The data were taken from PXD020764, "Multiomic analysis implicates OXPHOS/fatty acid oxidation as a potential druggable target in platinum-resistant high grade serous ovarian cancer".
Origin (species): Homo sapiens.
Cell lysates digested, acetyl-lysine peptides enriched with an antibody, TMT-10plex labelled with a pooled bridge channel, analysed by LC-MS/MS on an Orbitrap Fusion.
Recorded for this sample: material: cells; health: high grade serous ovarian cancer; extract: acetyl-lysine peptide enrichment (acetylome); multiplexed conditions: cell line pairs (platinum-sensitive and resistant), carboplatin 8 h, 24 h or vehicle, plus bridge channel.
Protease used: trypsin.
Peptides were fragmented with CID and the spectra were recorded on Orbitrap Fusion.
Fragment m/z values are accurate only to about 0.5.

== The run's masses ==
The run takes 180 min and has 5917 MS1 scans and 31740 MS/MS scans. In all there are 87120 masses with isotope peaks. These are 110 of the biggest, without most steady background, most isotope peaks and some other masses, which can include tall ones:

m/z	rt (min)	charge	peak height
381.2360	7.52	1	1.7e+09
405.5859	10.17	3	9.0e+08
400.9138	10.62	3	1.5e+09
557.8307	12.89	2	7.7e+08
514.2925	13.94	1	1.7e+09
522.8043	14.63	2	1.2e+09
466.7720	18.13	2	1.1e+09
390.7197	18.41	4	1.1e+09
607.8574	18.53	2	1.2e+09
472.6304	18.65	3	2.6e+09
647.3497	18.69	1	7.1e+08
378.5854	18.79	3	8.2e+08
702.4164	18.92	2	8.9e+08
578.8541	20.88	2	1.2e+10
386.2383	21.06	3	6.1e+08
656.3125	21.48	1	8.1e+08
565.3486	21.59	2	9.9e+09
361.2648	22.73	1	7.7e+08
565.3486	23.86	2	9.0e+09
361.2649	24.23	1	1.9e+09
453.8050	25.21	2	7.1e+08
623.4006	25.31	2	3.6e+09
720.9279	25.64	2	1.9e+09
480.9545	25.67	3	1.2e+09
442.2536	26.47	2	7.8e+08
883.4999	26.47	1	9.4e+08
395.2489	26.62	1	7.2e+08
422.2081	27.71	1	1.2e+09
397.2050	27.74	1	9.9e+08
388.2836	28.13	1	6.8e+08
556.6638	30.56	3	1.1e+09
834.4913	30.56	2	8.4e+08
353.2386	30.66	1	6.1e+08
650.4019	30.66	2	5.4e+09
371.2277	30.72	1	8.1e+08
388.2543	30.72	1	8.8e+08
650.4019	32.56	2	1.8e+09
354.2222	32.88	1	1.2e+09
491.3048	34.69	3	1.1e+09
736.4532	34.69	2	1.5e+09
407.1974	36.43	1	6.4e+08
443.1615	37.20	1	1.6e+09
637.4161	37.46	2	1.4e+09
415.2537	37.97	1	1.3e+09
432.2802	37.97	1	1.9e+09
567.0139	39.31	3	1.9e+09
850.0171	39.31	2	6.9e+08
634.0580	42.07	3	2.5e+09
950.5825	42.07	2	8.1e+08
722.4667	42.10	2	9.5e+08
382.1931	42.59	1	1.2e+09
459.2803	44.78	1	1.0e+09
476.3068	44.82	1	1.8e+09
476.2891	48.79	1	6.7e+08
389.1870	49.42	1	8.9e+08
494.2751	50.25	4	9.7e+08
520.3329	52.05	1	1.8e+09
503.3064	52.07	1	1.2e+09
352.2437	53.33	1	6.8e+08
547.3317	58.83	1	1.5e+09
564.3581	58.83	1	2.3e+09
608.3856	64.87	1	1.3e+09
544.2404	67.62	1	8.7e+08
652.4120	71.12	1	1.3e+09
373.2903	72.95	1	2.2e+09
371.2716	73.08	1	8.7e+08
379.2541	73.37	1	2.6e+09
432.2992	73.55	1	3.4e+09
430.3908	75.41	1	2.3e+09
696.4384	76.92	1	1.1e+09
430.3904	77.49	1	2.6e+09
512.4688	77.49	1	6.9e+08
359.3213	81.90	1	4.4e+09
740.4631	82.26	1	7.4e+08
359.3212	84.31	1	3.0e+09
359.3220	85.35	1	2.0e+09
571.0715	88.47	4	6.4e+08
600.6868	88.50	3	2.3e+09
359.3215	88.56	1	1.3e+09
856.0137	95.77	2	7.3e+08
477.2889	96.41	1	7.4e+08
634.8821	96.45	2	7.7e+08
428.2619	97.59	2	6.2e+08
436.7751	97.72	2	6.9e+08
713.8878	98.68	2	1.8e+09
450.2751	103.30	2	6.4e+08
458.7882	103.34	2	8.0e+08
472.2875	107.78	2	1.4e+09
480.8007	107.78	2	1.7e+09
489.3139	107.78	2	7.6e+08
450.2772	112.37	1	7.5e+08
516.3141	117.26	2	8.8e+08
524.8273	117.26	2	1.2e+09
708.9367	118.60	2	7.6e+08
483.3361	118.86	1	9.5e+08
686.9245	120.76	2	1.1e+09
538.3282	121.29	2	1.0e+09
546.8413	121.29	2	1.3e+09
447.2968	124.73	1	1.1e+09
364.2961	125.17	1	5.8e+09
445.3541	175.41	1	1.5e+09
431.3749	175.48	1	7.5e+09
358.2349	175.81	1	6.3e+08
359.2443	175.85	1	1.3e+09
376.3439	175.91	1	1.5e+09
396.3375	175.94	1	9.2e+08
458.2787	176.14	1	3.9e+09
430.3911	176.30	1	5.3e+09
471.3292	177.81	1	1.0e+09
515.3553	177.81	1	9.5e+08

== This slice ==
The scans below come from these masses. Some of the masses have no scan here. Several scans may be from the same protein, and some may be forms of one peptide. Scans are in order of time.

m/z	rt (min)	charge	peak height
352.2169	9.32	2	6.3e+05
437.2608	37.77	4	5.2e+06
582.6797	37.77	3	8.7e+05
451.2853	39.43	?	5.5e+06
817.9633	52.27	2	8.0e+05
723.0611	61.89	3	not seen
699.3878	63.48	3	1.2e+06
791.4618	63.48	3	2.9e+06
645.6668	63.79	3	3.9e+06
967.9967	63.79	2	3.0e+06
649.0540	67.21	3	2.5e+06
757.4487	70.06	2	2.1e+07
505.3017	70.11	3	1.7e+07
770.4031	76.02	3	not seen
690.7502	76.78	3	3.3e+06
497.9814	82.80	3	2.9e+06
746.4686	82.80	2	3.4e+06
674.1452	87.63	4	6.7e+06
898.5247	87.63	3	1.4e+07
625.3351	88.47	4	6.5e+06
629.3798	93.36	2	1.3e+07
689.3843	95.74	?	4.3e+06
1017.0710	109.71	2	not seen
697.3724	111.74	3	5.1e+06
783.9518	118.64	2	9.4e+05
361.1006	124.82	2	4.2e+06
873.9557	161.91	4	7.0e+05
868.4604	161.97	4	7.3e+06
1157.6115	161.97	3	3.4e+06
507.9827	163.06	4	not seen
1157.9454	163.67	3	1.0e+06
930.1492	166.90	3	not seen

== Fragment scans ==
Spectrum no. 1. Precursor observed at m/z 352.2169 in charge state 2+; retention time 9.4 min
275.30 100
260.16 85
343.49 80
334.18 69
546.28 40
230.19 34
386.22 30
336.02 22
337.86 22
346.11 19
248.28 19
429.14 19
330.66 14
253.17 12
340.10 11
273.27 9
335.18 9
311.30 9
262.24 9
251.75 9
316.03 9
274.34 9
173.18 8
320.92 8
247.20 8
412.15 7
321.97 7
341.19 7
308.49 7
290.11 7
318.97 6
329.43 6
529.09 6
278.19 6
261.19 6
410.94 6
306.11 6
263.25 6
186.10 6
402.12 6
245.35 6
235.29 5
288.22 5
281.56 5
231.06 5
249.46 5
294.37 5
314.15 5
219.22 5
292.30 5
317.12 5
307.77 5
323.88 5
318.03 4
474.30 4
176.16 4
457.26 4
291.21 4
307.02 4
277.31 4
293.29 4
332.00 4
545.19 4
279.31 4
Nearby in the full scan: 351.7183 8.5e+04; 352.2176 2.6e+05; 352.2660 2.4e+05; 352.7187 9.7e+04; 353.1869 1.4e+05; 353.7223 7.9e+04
Peak identities: nothing assigned
Candidates, best first: unknown

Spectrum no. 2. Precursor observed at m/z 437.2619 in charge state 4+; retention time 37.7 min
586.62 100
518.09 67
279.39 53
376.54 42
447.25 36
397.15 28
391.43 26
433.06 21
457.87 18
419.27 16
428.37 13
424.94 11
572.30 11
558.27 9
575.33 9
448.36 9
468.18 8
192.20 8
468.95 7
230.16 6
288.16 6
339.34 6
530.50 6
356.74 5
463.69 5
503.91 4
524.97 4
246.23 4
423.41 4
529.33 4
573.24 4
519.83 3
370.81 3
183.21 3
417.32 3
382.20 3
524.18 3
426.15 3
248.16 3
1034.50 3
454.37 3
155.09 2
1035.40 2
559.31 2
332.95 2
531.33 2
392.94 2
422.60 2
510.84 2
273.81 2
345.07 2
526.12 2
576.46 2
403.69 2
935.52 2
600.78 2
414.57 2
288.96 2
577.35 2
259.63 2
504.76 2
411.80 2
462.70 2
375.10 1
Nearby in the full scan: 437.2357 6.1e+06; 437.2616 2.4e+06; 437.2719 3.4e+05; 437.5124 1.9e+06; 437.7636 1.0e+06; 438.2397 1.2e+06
Peak identities:
376.54 → y1 +K(+229.16)
447.25 → y2 +A
575.33 → y3 +Q
288.16 → y3^2
356.74 → y4^2 +H
935.52 → b5
468.18 → b5^2
1034.50 → b6 +V
586.62 → b7^2 +H
391.43 → b7^3
457.87 → b9^3 +QA
558.27 → y3-NH3
529.33 → b2-NH3
518.09 → b6^2 or a2
433.06 → p-H2O^4
448.36 → y2 13C
559.31 → y3-NH3 13C
576.46 → y3 13C
Candidates, best first:
1. (+229.16)-RC(+57.02)YLLVHQAK(+229.16) - secure
From: RNA cytosine C(5)-methyltransferase NSUN2 (NSUN2, Q08J23)

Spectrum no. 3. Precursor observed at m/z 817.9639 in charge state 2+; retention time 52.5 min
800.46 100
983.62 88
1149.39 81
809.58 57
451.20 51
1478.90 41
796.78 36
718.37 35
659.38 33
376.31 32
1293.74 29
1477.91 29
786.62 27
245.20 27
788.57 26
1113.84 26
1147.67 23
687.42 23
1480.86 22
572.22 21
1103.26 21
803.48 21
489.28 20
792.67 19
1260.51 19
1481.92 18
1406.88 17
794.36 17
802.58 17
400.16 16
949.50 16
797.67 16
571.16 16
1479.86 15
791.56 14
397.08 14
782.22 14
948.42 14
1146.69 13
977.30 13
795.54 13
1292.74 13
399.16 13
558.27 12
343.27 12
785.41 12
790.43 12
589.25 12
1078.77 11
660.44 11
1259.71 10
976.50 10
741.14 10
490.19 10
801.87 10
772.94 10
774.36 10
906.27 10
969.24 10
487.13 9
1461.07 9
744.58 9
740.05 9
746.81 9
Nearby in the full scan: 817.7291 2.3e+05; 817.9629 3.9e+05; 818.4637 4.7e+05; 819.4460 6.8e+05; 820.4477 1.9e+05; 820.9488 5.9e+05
Peak identities:
376.31 → y1 +K(+229.16)
489.28 → y2 +L
659.38 → y3 +K(+42.01)
788.57 → y4 +E
1292.74 → y8
343.27 → b1 +(+229.16)-L
558.27 → b3 +SQ
687.42 → b4 +E
976.50 → b6 +C(+57.02)E
1146.69 → b7 +K(+42.01)
1259.71 → b8 +L
948.42 → y5 or a6
660.44 → y3 13C
Candidates, best first:
1. (+229.16)-LSQEC(+57.02)EK(+42.01)LK(+229.16) - probable
From: Heat shock 70 kDa protein 4 (HSPA4, P34932)

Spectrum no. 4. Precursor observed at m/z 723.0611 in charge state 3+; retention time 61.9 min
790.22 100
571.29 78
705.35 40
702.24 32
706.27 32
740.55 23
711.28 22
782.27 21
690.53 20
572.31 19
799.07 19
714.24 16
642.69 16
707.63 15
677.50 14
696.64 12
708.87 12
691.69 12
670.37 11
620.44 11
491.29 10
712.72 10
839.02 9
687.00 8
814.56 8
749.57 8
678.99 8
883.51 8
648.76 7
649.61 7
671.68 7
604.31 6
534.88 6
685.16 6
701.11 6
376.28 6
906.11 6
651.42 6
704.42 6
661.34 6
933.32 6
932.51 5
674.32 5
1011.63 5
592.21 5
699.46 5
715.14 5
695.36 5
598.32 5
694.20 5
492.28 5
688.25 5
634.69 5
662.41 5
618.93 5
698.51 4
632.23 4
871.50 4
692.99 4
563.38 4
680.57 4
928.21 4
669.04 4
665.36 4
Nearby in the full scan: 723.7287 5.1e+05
Peak identities:
571.29 → y5
670.37 → y6 +V
814.56 → y8 +GS
871.50 → y9 +G
883.51 → b6
1011.63 → b7 +Q
620.44 → b11^2
677.50 → b13^2 +GG
749.57 → b15^2 +GS
799.07 → b16^2 +V
790.22 → b16-H2O^2
642.69 → y15^2 or b4
740.55 → b15-H2O^2 or y7-NH3
572.31 → y5 13C
Candidates, best first:
1. (+229.16)-GEIIAK(+42.01)QGGGGGGGSVPGIER - secure
From: Heterogeneous nuclear ribonucleoprotein M (HNRNPM, P52272)

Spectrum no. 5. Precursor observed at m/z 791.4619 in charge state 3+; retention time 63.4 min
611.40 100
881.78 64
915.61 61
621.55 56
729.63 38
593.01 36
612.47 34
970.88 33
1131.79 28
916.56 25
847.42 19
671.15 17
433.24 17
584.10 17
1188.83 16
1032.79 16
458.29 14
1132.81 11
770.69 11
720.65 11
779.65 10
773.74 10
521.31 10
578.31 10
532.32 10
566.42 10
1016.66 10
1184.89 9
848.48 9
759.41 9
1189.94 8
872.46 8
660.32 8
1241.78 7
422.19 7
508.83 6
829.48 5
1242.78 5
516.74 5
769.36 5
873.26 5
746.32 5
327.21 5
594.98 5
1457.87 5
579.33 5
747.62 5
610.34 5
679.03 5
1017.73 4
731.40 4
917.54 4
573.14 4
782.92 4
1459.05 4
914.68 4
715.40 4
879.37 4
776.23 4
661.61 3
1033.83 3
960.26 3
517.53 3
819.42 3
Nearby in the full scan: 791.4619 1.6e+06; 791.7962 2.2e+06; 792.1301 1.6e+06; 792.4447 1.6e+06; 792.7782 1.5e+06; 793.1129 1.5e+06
Peak identities:
433.24 → y2 +GK(+229.16)
532.32 → y3 +V
660.32 → y4 +Q
731.40 → y5 +A
915.61 → y7 +PS
458.29 → y7^2
1016.66 → y8 +T
508.83 → y8^2
1184.89 → y10 +PA
593.01 → y10^2
1241.78 → y11 +G
621.55 → y11^2
671.15 → y12^2 +V
881.78 → y16^2
611.40 → b5
1032.79 → b9
1131.79 → b10 +V
566.42 → b10^2
1188.83 → b11 +G
594.98 → b11^2
679.03 → b13^2 +PA
1457.87 → b14 +T
729.63 → b14^2
970.88 → b19^2
584.10 → y10-H2O^2
872.46 → y16-H2O^2
720.65 → b14-H2O^2
612.47 → b5 13C
916.56 → y7 13C
1017.73 → y8 13C
1033.83 → b9 13C
1132.81 → b10 13C
1189.94 → b11 13C
1242.78 → y11 13C
1459.05 → b14 13C
Candidates, best first:
1. (+229.16)-GAGPVPPGK(+42.01)VGPATPSAQVGK(+229.16) - secure
From: Treacle protein (TCOF1, Q13428)

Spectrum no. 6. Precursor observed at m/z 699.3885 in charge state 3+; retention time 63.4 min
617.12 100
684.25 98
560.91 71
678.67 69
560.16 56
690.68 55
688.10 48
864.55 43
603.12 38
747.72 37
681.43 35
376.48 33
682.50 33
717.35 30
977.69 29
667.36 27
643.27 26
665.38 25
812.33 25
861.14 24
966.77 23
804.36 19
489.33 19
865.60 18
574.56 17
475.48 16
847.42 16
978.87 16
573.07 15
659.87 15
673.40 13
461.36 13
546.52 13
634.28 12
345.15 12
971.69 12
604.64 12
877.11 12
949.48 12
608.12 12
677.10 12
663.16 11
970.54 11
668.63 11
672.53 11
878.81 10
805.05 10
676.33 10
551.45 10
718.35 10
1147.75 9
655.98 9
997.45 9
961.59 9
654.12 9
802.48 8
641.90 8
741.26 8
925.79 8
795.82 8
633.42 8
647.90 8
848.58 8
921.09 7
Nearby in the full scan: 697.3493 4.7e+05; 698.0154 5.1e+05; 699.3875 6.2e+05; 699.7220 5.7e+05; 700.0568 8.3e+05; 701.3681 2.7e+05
Peak identities:
376.48 → y1 +K(+229.16)
603.12 → y3 +NL
717.35 → y4 +N
864.55 → y5 +F
977.69 → y6 +L
1147.75 → y7 +K(+42.01)
643.27 → y8^2 +H
678.67 → y9^2 +A
345.15 → b1 +(+229.16)-D
741.26 → b4 +HC(+57.02)V
812.33 → b5 +A
949.48 → b6 +H
475.48 → b6^2
560.16 → b7^2 +K(+42.01)
617.12 → b8^2 +L
690.68 → b9^2 +F
747.72 → b10^2 +N
804.36 → b11^2 +N
861.14 → b12^2 +L
847.42 → y5-NH3
551.45 → b7-H2O^2
681.43 → b9-H2O^2
489.33 → y2 or y6^2
574.56 → y7^2 or b12^3
718.35 → y4 13C
848.58 → y5-NH3 13C
865.60 → y5 13C
978.87 → y6 13C
Candidates, best first:
1. (+229.16)-DHC(+57.02)VAHK(+42.01)LFNNLK(+229.16) - secure
From: Cytochrome b-c1 complex subunit 6-like, mitochondrial (UQCRHL, A0A096LP55) (or a close relative)

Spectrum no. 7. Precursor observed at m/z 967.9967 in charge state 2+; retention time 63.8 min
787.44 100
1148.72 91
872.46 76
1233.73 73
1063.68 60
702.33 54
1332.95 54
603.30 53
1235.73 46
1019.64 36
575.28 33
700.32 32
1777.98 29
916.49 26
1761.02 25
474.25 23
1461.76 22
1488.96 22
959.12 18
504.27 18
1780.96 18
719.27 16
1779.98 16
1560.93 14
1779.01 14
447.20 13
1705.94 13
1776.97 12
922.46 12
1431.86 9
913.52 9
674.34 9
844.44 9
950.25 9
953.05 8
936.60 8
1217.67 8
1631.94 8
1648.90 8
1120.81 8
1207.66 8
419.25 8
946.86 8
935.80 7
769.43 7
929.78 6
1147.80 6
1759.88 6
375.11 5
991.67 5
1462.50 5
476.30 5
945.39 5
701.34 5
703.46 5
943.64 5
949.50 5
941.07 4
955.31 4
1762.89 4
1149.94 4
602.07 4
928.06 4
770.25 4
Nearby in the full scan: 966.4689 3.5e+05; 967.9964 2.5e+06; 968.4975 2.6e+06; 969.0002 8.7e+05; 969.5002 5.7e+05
Peak identities:
375.11 → y3 +AER
474.25 → y4 +V
700.32 → y6 +PE
787.44 → y7 +S
916.49 → y8 +E
1063.68 → y9 +F
1233.73 → y10 +K(+42.01)
1332.95 → y11 +V
1431.86 → y12 +V
1488.96 → y13 +G
1648.90 → y14 +C(+57.02)
447.20 → b2 +(+229.16)-GC(+57.02)
504.27 → b3 +G
702.33 → b5 +VV
872.46 → b6 +K(+42.01)
1019.64 → b7 +F
1148.72 → b8 +E
1235.73 → b9 +S
1461.76 → b11 +PE
1560.93 → b12 +V
1631.94 → b13 +A
1761.02 → b14 +E
769.43 → y7-H2O
1217.67 → b9-H2O
419.25 → a2
476.30 → a3
674.34 → a5
844.44 → a6
991.67 → a7
1120.81 → a8
1207.66 → a9
575.28 → b8^2 or a4
603.30 → y5 or b4
959.12 → p-H2O^2
701.34 → y6 13C
703.46 → b5 13C
770.25 → y7-H2O 13C
Candidates, best first:
1. (+229.16)-GC(+57.02)GVVK(+42.01)FESPEVAER - secure
From: Heterogeneous nuclear ribonucleoprotein M (HNRNPM, P52272)

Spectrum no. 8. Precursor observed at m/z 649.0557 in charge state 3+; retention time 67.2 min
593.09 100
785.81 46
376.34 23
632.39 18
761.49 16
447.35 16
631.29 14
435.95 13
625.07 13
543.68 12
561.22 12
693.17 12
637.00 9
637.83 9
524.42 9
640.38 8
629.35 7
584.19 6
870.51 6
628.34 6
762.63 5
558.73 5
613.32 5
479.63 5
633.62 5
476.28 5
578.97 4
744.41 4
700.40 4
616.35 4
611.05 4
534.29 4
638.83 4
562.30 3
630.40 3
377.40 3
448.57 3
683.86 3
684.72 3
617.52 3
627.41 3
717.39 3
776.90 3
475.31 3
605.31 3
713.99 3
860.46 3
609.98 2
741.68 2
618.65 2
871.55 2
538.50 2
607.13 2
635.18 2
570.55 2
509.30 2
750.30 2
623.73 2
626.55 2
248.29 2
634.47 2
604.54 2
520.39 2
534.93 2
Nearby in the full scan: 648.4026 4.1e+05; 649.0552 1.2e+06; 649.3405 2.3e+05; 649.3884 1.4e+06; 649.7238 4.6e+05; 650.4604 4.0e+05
Peak identities:
376.34 → y1 +K(+229.16)
447.35 → y2 +A
761.49 → y5 +ISN
860.46 → y6 +V
629.35 → b5
700.40 → b6 +A
870.51 → b7 +K(+42.01)
435.95 → b7^2
593.09 → b10^2 +SQV
693.17 → b12^2 +IS
785.81 → b14^2 +NA
631.29 → y4-NH3
543.68 → y14^3 or b9^2
377.40 → y1 13C
762.63 → y5 13C
871.55 → b7 13C
Candidates, best first:
1. (+229.16)-SIGAAAK(+42.01)SQVISNAK(+229.16) - secure
From: Heat shock 70 kDa protein 4 (HSPA4, P34932)

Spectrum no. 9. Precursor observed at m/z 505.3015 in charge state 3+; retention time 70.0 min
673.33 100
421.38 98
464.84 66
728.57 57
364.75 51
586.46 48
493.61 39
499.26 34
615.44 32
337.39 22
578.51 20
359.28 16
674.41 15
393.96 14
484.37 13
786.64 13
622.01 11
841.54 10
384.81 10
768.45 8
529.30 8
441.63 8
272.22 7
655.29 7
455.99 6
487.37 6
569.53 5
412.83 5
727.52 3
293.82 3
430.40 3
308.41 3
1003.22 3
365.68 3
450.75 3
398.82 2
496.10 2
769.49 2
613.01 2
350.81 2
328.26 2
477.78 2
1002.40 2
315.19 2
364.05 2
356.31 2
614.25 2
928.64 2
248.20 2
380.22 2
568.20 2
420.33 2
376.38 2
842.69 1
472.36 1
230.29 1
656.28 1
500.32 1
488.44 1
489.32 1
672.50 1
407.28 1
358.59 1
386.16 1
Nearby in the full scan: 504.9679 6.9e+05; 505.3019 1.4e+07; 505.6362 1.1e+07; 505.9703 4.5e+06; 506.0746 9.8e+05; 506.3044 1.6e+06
Peak identities:
272.22 → y2 +PR
359.28 → y3 +S
529.30 → y4 +K(+42.01)
586.46 → y5 +G
293.82 → y5^2
673.33 → y6 +S
337.39 → y6^2
786.64 → y7 +L
393.96 → y7^2
430.40 → b2 +(+229.16)-TV
615.44 → b4 +AN
728.57 → b5 +L
364.75 → b5^2
841.54 → b6 +L
421.38 → b6^2
464.84 → b7^2 +S
493.61 → b8^2 +G
578.51 → b9^2 +K(+42.01)
622.01 → b10^2 +S
328.26 → y6-H2O^2
768.45 → y7-H2O
384.81 → y7-H2O^2
455.99 → b7-H2O^2
613.01 → b10-H2O^2
484.37 → b8-H2O^2 or b3-NH3
674.41 → y6 13C
842.69 → b6 13C
Candidates, best first:
1. (+229.16)-TVANLLSGK(+42.01)SPR - secure
From: Treacle protein (TCOF1, Q13428)

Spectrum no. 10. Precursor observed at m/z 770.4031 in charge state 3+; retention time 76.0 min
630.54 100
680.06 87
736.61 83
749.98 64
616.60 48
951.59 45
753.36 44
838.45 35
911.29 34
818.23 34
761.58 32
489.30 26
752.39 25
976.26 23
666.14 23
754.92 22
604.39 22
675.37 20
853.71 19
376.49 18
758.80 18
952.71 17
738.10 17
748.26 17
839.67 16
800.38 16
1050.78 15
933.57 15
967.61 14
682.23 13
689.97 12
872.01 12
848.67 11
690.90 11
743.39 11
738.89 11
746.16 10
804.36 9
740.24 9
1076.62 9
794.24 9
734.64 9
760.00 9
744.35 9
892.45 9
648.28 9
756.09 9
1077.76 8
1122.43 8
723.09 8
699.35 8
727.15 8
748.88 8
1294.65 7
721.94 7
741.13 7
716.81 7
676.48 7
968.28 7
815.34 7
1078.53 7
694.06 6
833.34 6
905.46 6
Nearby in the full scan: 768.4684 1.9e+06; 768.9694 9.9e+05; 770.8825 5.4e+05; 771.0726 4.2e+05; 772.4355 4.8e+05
Peak identities:
489.30 → y2 +IK(+229.16)
604.39 → y3 +D
675.37 → y4 +A
838.45 → y5 +Y
951.59 → y6 +L
905.46 → b5
1122.43 → b7 +C(+57.02)G
630.54 → b8^2 +H
680.06 → b9^2 +V
736.61 → b10^2 +L
818.23 → b11^2 +Y
853.71 → b12^2 +A
911.29 → b13^2 +D
967.61 → b14^2 +I
933.57 → y6-H2O
694.06 → y10-H2O^2
815.34 → y12-H2O^2
676.48 → y4 13C
952.71 → y6 13C
Candidates, best first:
1. (+229.16)-DK(+42.01)FNEC(+57.02)GHVLYADIK(+229.16) - secure
From: Heterogeneous nuclear ribonucleoprotein M (HNRNPM, P52272)

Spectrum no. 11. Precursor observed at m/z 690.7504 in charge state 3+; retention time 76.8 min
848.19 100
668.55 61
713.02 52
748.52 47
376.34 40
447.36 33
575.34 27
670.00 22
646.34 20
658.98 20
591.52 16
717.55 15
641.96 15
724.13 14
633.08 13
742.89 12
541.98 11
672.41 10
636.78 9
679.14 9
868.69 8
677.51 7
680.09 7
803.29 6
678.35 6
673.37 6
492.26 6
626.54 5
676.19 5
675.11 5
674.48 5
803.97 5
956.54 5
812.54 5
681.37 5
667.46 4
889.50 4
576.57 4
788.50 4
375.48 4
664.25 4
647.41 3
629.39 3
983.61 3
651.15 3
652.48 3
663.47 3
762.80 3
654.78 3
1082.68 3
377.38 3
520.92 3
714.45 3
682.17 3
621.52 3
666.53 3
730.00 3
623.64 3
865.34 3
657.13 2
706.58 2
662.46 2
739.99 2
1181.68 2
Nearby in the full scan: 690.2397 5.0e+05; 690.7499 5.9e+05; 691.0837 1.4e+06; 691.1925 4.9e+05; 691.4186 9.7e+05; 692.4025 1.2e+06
Peak identities:
376.34 → y1 +K(+229.16)
447.36 → y2 +A
575.34 → y3 +Q
646.34 → y4 +A
717.55 → y5 +A
788.50 → y6 +A
889.50 → y7 +T
706.58 → y12^2
983.61 → b8
492.26 → b8^2
1082.68 → b9 +V
541.98 → b9^2
1181.68 → b10 +V
591.52 → b10^2
641.96 → b11^2 +T
677.51 → b12^2 +A
713.02 → b13^2 +A
748.52 → b14^2 +A
812.54 → b15^2 +Q
848.19 → b16^2 +A
633.08 → b11-H2O^2
668.55 → b12-H2O^2
377.38 → y1 13C
647.41 → y4 13C
Candidates, best first:
1. (+229.16)-GTISAPGK(+42.01)VVTAAAQAK(+229.16) - secure
From: Treacle protein (TCOF1, Q13428)

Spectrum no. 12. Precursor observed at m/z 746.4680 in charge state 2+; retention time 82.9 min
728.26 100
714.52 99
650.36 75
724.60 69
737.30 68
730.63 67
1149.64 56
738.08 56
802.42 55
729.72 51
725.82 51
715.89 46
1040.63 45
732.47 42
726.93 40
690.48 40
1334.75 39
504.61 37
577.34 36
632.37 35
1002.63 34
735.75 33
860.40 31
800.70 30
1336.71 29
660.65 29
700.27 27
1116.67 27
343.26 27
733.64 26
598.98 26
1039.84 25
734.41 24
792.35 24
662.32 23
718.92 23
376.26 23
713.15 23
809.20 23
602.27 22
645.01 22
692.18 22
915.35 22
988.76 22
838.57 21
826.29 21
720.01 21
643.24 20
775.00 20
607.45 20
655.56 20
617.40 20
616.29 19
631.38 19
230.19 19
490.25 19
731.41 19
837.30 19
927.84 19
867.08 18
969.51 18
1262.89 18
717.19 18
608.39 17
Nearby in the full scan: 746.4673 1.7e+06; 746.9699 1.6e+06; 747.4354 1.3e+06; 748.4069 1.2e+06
Peak identities:
376.26 → y1 +K(+229.16)
632.37 → y3 +QQ
802.42 → y4 +K(+42.01)
1002.63 → y6 +SL
1149.64 → y7 +F
343.26 → b1 +(+229.16)-L
490.25 → b2 +F
577.34 → b3 +S
690.48 → b4 +L
860.40 → b5 +K(+42.01)
1116.67 → b7 +QQ
737.30 → p-H2O^2
Candidates, best first:
1. (+229.16)-LFSLK(+42.01)QQK(+229.16) - secure
From: NEDD8-conjugating enzyme Ubc12 (UBE2M, P61081)

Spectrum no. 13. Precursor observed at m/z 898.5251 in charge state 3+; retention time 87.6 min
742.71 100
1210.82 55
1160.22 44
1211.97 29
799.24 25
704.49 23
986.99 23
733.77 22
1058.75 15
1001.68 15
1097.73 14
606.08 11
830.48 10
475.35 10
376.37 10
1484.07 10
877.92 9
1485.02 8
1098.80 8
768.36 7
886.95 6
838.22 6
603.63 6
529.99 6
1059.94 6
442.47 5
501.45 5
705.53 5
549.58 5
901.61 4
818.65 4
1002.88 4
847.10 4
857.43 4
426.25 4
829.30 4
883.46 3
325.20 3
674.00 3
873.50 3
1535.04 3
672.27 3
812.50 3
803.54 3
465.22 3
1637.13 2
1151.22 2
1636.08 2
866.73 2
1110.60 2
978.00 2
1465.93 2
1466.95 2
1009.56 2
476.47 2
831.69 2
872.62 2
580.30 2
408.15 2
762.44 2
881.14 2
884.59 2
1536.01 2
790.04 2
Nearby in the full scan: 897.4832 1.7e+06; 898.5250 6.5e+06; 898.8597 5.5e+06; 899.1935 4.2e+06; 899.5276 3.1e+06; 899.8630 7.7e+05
Peak identities:
376.37 → y1 +K(+229.16)
475.35 → y2 +V
603.63 → y3 +Q
704.49 → y4 +T
1001.68 → y7 +PTV
501.45 → y7^2
1058.75 → y8 +G
529.99 → y8^2
1484.07 → y12
742.71 → y12^2
799.24 → y13^2 +L
830.48 → b7
901.61 → b8 +A
1097.73 → b10 +PV
1210.82 → b11 +L
606.08 → b11^2
1535.04 → b14 +PGK(+42.01)
1636.08 → b15 +T
818.65 → b15^2
847.10 → b16^2 +G
1465.93 → y12-H2O
733.77 → y12-H2O^2
812.50 → b7-H2O
674.00 → b13-H2O^2
838.22 → b16-H2O^2
986.99 → b19-H2O^2 or b19-NH3^2
476.47 → y2 13C
705.53 → y4 13C
1002.88 → y7 13C
1059.94 → y8 13C
1098.80 → b10 13C
1211.97 → b11 13C
1485.02 → y12 13C
1536.01 → b14 13C
1637.13 → b15 13C
Candidates, best first:
1. (+229.16)-GSLGQGTAPVLPGK(+42.01)TGPTVTQVK(+229.16) - secure
From: Treacle protein (TCOF1, Q13428)

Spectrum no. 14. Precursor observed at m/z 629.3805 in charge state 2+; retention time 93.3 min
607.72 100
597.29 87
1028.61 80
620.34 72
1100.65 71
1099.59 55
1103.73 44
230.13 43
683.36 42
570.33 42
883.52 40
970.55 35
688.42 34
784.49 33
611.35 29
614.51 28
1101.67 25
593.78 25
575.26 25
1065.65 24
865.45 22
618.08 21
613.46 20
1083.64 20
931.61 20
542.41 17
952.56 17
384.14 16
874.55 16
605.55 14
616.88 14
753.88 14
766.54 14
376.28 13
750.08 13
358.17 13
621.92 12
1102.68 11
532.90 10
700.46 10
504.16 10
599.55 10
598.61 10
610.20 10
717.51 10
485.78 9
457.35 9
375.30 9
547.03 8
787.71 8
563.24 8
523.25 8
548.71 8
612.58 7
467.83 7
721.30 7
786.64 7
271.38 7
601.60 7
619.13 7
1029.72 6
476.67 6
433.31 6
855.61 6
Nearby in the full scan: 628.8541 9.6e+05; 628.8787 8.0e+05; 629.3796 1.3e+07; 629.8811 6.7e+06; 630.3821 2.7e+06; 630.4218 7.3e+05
Peak identities:
375.30 → y3 +SLR
575.26 → y5 +TV
688.42 → y6 +L
874.55 → y7 +W
931.61 → y8 +G
384.14 → b2 +(+229.16)-PG
570.33 → b3 +W
683.36 → b4 +L
784.49 → b5 +T
883.52 → b6 +V
970.55 → b7 +S
1083.64 → b8 +L
358.17 → y3-NH3
766.54 → b5-H2O
865.45 → b6-H2O
952.56 → b7-H2O
1065.65 → b8-H2O
542.41 → a3
855.61 → a6
457.35 → y4-NH3 or y8-H2O^2
620.34 → p-H2O^2
Candidates, best first:
1. (+229.16)-PGWLTVSLR - secure
From: Delta(24)-sterol reductase (DHCR24, Q15392)

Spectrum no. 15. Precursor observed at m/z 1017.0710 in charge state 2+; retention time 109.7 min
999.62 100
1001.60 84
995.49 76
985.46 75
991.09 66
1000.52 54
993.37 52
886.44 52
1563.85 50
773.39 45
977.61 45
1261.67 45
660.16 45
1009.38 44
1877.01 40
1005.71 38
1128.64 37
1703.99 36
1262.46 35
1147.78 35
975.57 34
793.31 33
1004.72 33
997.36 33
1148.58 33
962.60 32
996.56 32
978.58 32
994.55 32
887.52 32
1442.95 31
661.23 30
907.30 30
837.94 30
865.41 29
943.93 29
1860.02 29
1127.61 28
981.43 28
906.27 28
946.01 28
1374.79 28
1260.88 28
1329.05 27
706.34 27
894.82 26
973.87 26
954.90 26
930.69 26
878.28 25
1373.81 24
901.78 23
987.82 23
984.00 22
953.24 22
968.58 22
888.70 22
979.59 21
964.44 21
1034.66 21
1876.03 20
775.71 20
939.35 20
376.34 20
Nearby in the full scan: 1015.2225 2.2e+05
Peak identities:
660.16 → y6
773.39 → y7 +L
886.44 → y8 +I
1127.61 → y10 +AK(+42.01)
706.34 → b4
793.31 → b5 +S
906.27 → b6 +I
977.61 → b7 +A
1147.78 → b8 +K(+42.01)
1260.88 → b9 +I
1373.81 → b10 +L
901.78 → b14^2
878.28 → a6
887.52 → y8 13C
978.58 → b7 13C
Candidates, best first:
1. (+229.16)-TNFNSIAK(+42.01)ILAQQTGR - secure
From: sn-1-specific diacylglycerol lipase ABHD11 (ABHD11, Q8NFV4)

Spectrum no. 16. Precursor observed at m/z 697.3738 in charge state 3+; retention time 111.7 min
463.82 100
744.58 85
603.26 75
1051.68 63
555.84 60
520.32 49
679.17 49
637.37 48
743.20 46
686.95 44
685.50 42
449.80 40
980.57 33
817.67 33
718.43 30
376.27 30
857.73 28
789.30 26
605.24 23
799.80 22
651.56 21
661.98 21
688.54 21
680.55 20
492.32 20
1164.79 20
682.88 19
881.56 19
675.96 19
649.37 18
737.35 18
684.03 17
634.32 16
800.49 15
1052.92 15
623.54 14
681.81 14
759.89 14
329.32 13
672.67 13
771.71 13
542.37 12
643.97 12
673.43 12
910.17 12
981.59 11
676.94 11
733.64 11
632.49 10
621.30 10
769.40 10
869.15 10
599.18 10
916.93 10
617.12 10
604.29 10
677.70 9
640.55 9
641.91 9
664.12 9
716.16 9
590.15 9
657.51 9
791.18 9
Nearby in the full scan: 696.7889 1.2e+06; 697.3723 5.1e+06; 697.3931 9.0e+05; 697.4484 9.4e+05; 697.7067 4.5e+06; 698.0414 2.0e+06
Peak identities:
329.32 → y3 +GPR
492.32 → y4 +Y
605.24 → y5 +L
718.43 → y6 +L
817.67 → y7 +V
980.57 → y8 +Y
1051.68 → y9 +A
1164.79 → y10 +I
651.56 → y11^2 +H
744.58 → y12^2 +W
603.26 → b5
789.30 → b6 +W
463.82 → b7^2 +H
520.32 → b8^2 +I
555.84 → b9^2 +A
637.37 → b10^2 +Y
686.95 → b11^2 +V
743.20 → b12^2 +L
881.56 → b14^2 +LY
910.17 → b15^2 +G
791.18 → b13-H2O^2
604.29 → b5 13C
981.59 → y8 13C
Candidates, best first:
1. (+229.16)-SGGGDWHIAYVLLYGPR - secure
From: Ubiquitin carboxyl-terminal hydrolase 14 (USP14, P54578)

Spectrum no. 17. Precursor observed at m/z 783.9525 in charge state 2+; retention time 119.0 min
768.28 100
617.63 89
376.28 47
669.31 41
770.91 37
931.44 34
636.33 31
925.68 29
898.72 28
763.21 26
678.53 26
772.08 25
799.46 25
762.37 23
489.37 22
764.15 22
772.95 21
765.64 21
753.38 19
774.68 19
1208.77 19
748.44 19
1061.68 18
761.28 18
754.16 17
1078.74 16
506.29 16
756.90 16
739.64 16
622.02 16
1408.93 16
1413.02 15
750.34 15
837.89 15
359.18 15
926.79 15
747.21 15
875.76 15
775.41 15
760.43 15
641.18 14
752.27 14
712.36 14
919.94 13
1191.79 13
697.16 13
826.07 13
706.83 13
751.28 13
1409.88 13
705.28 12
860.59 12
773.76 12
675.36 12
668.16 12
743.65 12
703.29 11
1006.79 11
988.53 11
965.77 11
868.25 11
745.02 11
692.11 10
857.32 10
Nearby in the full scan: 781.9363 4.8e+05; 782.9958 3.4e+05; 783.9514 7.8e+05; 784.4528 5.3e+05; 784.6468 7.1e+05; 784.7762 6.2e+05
Peak identities:
376.28 → y1 +K(+229.16)
489.37 → y2 +L
636.33 → y3 +F
799.46 → y4 +Y
1061.68 → y6 +YV
1208.77 → y7 +F
359.18 → b1 +(+229.16)-E
506.29 → b2 +F
669.31 → b3 +Y
768.28 → b4 +V
931.44 → b5 +Y
750.34 → b4-H2O
Candidates, best first:
1. (+229.16)-EFYVYFLK(+229.16) - secure
From: HAUS augmin-like complex subunit 3 (HAUS3, Q68CZ6)

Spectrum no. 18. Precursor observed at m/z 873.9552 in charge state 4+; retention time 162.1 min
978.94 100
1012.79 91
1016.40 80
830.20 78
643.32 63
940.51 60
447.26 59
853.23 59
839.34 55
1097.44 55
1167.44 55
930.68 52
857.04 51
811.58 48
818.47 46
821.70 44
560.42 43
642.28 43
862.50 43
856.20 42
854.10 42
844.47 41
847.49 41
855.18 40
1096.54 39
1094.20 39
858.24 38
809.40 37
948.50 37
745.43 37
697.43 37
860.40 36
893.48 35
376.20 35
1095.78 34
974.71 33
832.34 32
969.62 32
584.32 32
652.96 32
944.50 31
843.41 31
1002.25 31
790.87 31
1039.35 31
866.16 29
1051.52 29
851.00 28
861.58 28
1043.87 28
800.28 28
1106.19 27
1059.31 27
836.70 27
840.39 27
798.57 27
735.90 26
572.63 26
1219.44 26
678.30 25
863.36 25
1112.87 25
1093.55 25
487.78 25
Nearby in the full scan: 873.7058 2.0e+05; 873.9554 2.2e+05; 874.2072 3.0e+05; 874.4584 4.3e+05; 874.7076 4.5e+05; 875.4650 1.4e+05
Peak identities:
376.20 → y1 +K(+229.16)
447.26 → y2 +A
560.42 → y3 +L
866.16 → y13^2
930.68 → y14^2 +E
1093.55 → y16^2 +YY
1167.44 → y17^2 +F
584.32 → b4
974.71 → b7 +LNY
487.78 → b7^2
735.90 → b11^2
1059.31 → b16^2
1219.44 → b19^2 +APE(+21.98)
697.43 → y4 or b5
811.58 → b6 or y18^3
Candidates, best first:
1. (+229.16)-LGLALNYSVFYYEIQNAPEQAC(+57.02)HLAK(+229.16), carrying a sodium ion in place of a proton (+21.982 Da) at an undetermined site - probable
From: 14-3-3 protein gamma (YWHAG, P61981)

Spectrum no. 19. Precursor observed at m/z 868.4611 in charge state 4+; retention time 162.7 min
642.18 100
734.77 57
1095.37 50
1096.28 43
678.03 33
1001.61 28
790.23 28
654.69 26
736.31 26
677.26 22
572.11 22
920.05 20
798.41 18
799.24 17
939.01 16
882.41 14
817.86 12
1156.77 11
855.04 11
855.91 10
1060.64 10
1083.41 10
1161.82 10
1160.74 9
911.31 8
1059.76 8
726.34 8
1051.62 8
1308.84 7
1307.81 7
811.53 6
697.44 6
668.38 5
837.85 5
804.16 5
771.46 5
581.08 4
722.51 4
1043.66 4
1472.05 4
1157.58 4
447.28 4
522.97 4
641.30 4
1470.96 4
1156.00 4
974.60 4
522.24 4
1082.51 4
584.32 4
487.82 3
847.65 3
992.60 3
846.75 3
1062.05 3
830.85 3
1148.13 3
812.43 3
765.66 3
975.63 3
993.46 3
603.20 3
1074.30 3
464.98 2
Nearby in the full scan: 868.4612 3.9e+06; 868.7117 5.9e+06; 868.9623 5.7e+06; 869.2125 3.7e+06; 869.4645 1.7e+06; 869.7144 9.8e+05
Against scan 18, this peptide measures about 21.98 Da lighter. The peaks in common include that scan's b4, b7, b16^2 and y2. Moved by the same mass, divided by the ion's charge: scan 18's y13^2 to 855.04, y16^2 to 1082.51, y17^2 to 1156.00.
Peak identities:
447.28 → y2 +AK(+229.16)
642.18 → y9^2
677.26 → y10^2 +A
734.77 → y11^2 +N
855.04 → y13^2 +IQ
1082.51 → y16^2 +YYE
1156.00 → y17^2 +F
584.32 → b4
811.53 → b6 +LN
974.60 → b7 +Y
1160.74 → b9 +SV
654.69 → b10^2 +F
882.41 → b13^2 +YYE
1059.76 → b16^2 +IQN
1095.37 → b17^2 +A
798.41 → y12^2 or y18-H2O^3
812.43 → b6 13C
975.63 → b7 13C
Candidates, best first:
1. (+229.16)-LGLALNYSVFYYEIQNAPEQAC(+57.02)HLAK(+229.16) - secure
From: 14-3-3 protein gamma (YWHAG, P61981)

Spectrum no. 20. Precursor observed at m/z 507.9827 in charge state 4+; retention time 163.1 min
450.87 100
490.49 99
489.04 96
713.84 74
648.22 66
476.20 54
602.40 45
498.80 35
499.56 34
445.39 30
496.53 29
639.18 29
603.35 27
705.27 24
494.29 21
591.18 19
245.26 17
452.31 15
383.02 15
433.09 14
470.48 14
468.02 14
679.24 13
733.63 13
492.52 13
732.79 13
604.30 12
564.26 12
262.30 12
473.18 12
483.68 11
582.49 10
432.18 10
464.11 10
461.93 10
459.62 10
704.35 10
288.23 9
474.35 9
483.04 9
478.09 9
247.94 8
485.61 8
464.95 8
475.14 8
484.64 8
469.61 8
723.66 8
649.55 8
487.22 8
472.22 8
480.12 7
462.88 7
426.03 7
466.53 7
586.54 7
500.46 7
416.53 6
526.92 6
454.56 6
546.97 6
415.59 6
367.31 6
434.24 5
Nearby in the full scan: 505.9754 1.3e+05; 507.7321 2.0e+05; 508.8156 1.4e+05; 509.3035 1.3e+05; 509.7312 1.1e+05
Peak identities: nothing assigned
Candidates, best first: unidentified

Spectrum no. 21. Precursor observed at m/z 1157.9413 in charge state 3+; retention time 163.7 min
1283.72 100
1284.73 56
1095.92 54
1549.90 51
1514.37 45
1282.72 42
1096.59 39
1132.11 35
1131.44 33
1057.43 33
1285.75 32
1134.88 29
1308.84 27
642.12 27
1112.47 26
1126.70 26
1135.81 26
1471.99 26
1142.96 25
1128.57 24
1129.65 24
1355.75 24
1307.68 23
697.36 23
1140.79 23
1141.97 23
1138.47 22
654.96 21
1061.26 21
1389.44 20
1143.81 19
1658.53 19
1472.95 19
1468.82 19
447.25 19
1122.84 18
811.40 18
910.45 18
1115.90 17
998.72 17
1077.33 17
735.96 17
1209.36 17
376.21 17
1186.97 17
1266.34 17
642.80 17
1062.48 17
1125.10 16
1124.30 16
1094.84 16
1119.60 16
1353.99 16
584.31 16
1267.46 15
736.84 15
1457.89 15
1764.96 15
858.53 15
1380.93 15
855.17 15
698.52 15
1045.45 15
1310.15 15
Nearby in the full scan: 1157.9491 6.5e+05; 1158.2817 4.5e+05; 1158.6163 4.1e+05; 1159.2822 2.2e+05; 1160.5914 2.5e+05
Peak identities:
376.21 → y1 +K(+229.16)
447.25 → y2 +A
1057.43 → y7
1283.72 → y9 +PE
584.31 → b4
811.40 → b6 +LN
1307.68 → b10
735.96 → b11^2 +Y
910.45 → y6-H2O
697.36 → y4 or b5
1284.73 → y9 13C
Candidates, best first:
1. (+229.16)-LGLALNYSVFYYEIQNAPEQ(+0.98)AC(+57.02)HLAK(+229.16) - outside chance
2. (+229.16)-LGLALNYSVFYYEIQN(+0.98)APEQAC(+57.02)HLAK(+229.16) - outside chance
The peaks do not settle the modification site.
From: 14-3-3 protein gamma (YWHAG, P61981), if the peptide is right

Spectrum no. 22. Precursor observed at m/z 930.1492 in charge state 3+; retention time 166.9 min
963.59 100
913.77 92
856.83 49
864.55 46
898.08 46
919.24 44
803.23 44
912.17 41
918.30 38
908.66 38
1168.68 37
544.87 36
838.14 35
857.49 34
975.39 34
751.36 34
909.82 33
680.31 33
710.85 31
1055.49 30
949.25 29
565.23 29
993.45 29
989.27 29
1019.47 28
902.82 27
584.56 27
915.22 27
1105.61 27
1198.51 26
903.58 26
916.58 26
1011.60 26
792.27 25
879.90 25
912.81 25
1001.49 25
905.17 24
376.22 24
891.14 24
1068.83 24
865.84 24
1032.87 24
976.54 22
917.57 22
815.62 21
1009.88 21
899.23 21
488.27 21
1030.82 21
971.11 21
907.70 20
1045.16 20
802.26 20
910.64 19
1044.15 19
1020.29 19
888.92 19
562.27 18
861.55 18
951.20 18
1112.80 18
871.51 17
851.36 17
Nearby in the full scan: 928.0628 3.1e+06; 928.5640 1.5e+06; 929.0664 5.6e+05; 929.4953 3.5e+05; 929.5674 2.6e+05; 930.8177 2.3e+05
Peak identities:
565.23 → y5
680.31 → y6 +D
751.36 → y7 +A
376.22 → y7^2
864.55 → y8 +L
963.59 → y9 +V
851.36 → y15^2
907.70 → y16^2 +I
1198.51 → y21^2
975.39 → b6
488.27 → b6^2
544.87 → b7^2 +I
710.85 → b10^2 +C(+57.02)TA
792.27 → b11^2 +Y
856.83 → b12^2 +E
913.77 → b13^2 +L
1019.47 → b15^2 +VL
1055.49 → b16^2 +A
1112.80 → b17^2 +D
976.54 → b6 13C
Candidates, best first:
1. (+229.16)-YGLFQHIC(+57.02)TAYELVLADGSFVR - secure
From: Delta(24)-sterol reductase (DHCR24, Q15392)

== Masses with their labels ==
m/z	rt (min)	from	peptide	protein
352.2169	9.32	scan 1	unlabelled	-
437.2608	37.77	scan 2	(+229.16)-RC(+57.02)YLLVHQAK(+229.16)	NSUN2
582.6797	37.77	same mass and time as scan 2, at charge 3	(+229.16)-RC(+57.02)YLLVHQAK(+229.16)	NSUN2
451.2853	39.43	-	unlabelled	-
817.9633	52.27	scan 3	(+229.16)-LSQEC(+57.02)EK(+42.01)LK(+229.16)	HSPA4
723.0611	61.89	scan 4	(+229.16)-GEIIAK(+42.01)QGGGGGGGSVPGIER	HNRNPM
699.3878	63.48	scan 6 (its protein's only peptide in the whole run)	(+229.16)-DHC(+57.02)VAHK(+42.01)LFNNLK(+229.16)	UQCRHL (or a close relative) (rests on one peptide)
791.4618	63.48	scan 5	(+229.16)-GAGPVPPGK(+42.01)VGPATPSAQVGK(+229.16)	TCOF1
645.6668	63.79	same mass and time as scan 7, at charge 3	(+229.16)-GC(+57.02)GVVK(+42.01)FESPEVAER	HNRNPM
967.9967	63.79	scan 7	(+229.16)-GC(+57.02)GVVK(+42.01)FESPEVAER	HNRNPM
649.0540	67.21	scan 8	(+229.16)-SIGAAAK(+42.01)SQVISNAK(+229.16)	HSPA4
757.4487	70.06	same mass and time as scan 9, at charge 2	(+229.16)-TVANLLSGK(+42.01)SPR	TCOF1
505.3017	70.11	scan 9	(+229.16)-TVANLLSGK(+42.01)SPR	TCOF1
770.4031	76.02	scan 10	(+229.16)-DK(+42.01)FNEC(+57.02)GHVLYADIK(+229.16)	HNRNPM
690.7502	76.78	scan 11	(+229.16)-GTISAPGK(+42.01)VVTAAAQAK(+229.16)	TCOF1
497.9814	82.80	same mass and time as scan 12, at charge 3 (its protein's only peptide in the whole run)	(+229.16)-LFSLK(+42.01)QQK(+229.16)	UBE2M (rests on one peptide)
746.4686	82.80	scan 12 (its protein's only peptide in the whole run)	(+229.16)-LFSLK(+42.01)QQK(+229.16)	UBE2M (rests on one peptide)
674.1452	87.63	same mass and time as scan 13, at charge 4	(+229.16)-GSLGQGTAPVLPGK(+42.01)TGPTVTQVK(+229.16)	TCOF1
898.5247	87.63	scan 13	(+229.16)-GSLGQGTAPVLPGK(+42.01)TGPTVTQVK(+229.16)	TCOF1
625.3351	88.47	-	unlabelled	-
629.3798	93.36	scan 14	(+229.16)-PGWLTVSLR	DHCR24
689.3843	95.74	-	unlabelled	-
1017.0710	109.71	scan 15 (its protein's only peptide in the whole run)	(+229.16)-TNFNSIAK(+42.01)ILAQQTGR	ABHD11 (rests on one peptide)
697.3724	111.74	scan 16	(+229.16)-SGGGDWHIAYVLLYGPR	USP14
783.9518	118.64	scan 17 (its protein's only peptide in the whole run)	(+229.16)-EFYVYFLK(+229.16)	HAUS3 (rests on one peptide)
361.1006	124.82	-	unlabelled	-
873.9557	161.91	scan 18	(+229.16)-LGLALNYSVFYYEIQNAPEQAC(+57.02)HLAK(+229.16) and a sodium ion in place of a proton (+21.982 Da), position not fixed by the fragments	YWHAG
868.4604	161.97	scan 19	(+229.16)-LGLALNYSVFYYEIQNAPEQAC(+57.02)HLAK(+229.16)	YWHAG
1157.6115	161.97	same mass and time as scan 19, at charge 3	(+229.16)-LGLALNYSVFYYEIQNAPEQAC(+57.02)HLAK(+229.16)	YWHAG
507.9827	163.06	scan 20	unlabelled	-
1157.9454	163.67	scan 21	(+229.16)-LGLALNYSVFYYEIQNAPEQ(+0.98)AC(+57.02)HLAK(+229.16) (only a guess)	YWHAG, if the peptide is right
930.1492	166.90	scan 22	(+229.16)-YGLFQHIC(+57.02)TAYELVLADGSFVR	DHCR24

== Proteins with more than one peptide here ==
- Scans 3 and 8: 2 peptides of Heat shock 70 kDa protein 4 (HSPA4, P34932). These scans cover residues 47-61 and 266-274 of its 840 residues.
- Scans 4, 7 and 10: 3 peptides of Heterogeneous nuclear ribonucleoprotein M (HNRNPM, P52272). These scans cover residues 383-403, 671-685 and 693-707 of its 730 residues.
- Scans 5, 9, 11 and 13: 4 peptides of Treacle protein (TCOF1, Q13428). These scans cover residues 147-158, 520-540, 733-755 and 804-820 of its 1488 residues.
- Scans 14 and 22: 2 peptides of Delta(24)-sterol reductase (DHCR24, Q15392). These scans cover residues 95-103 and 180-201 of its 516 residues.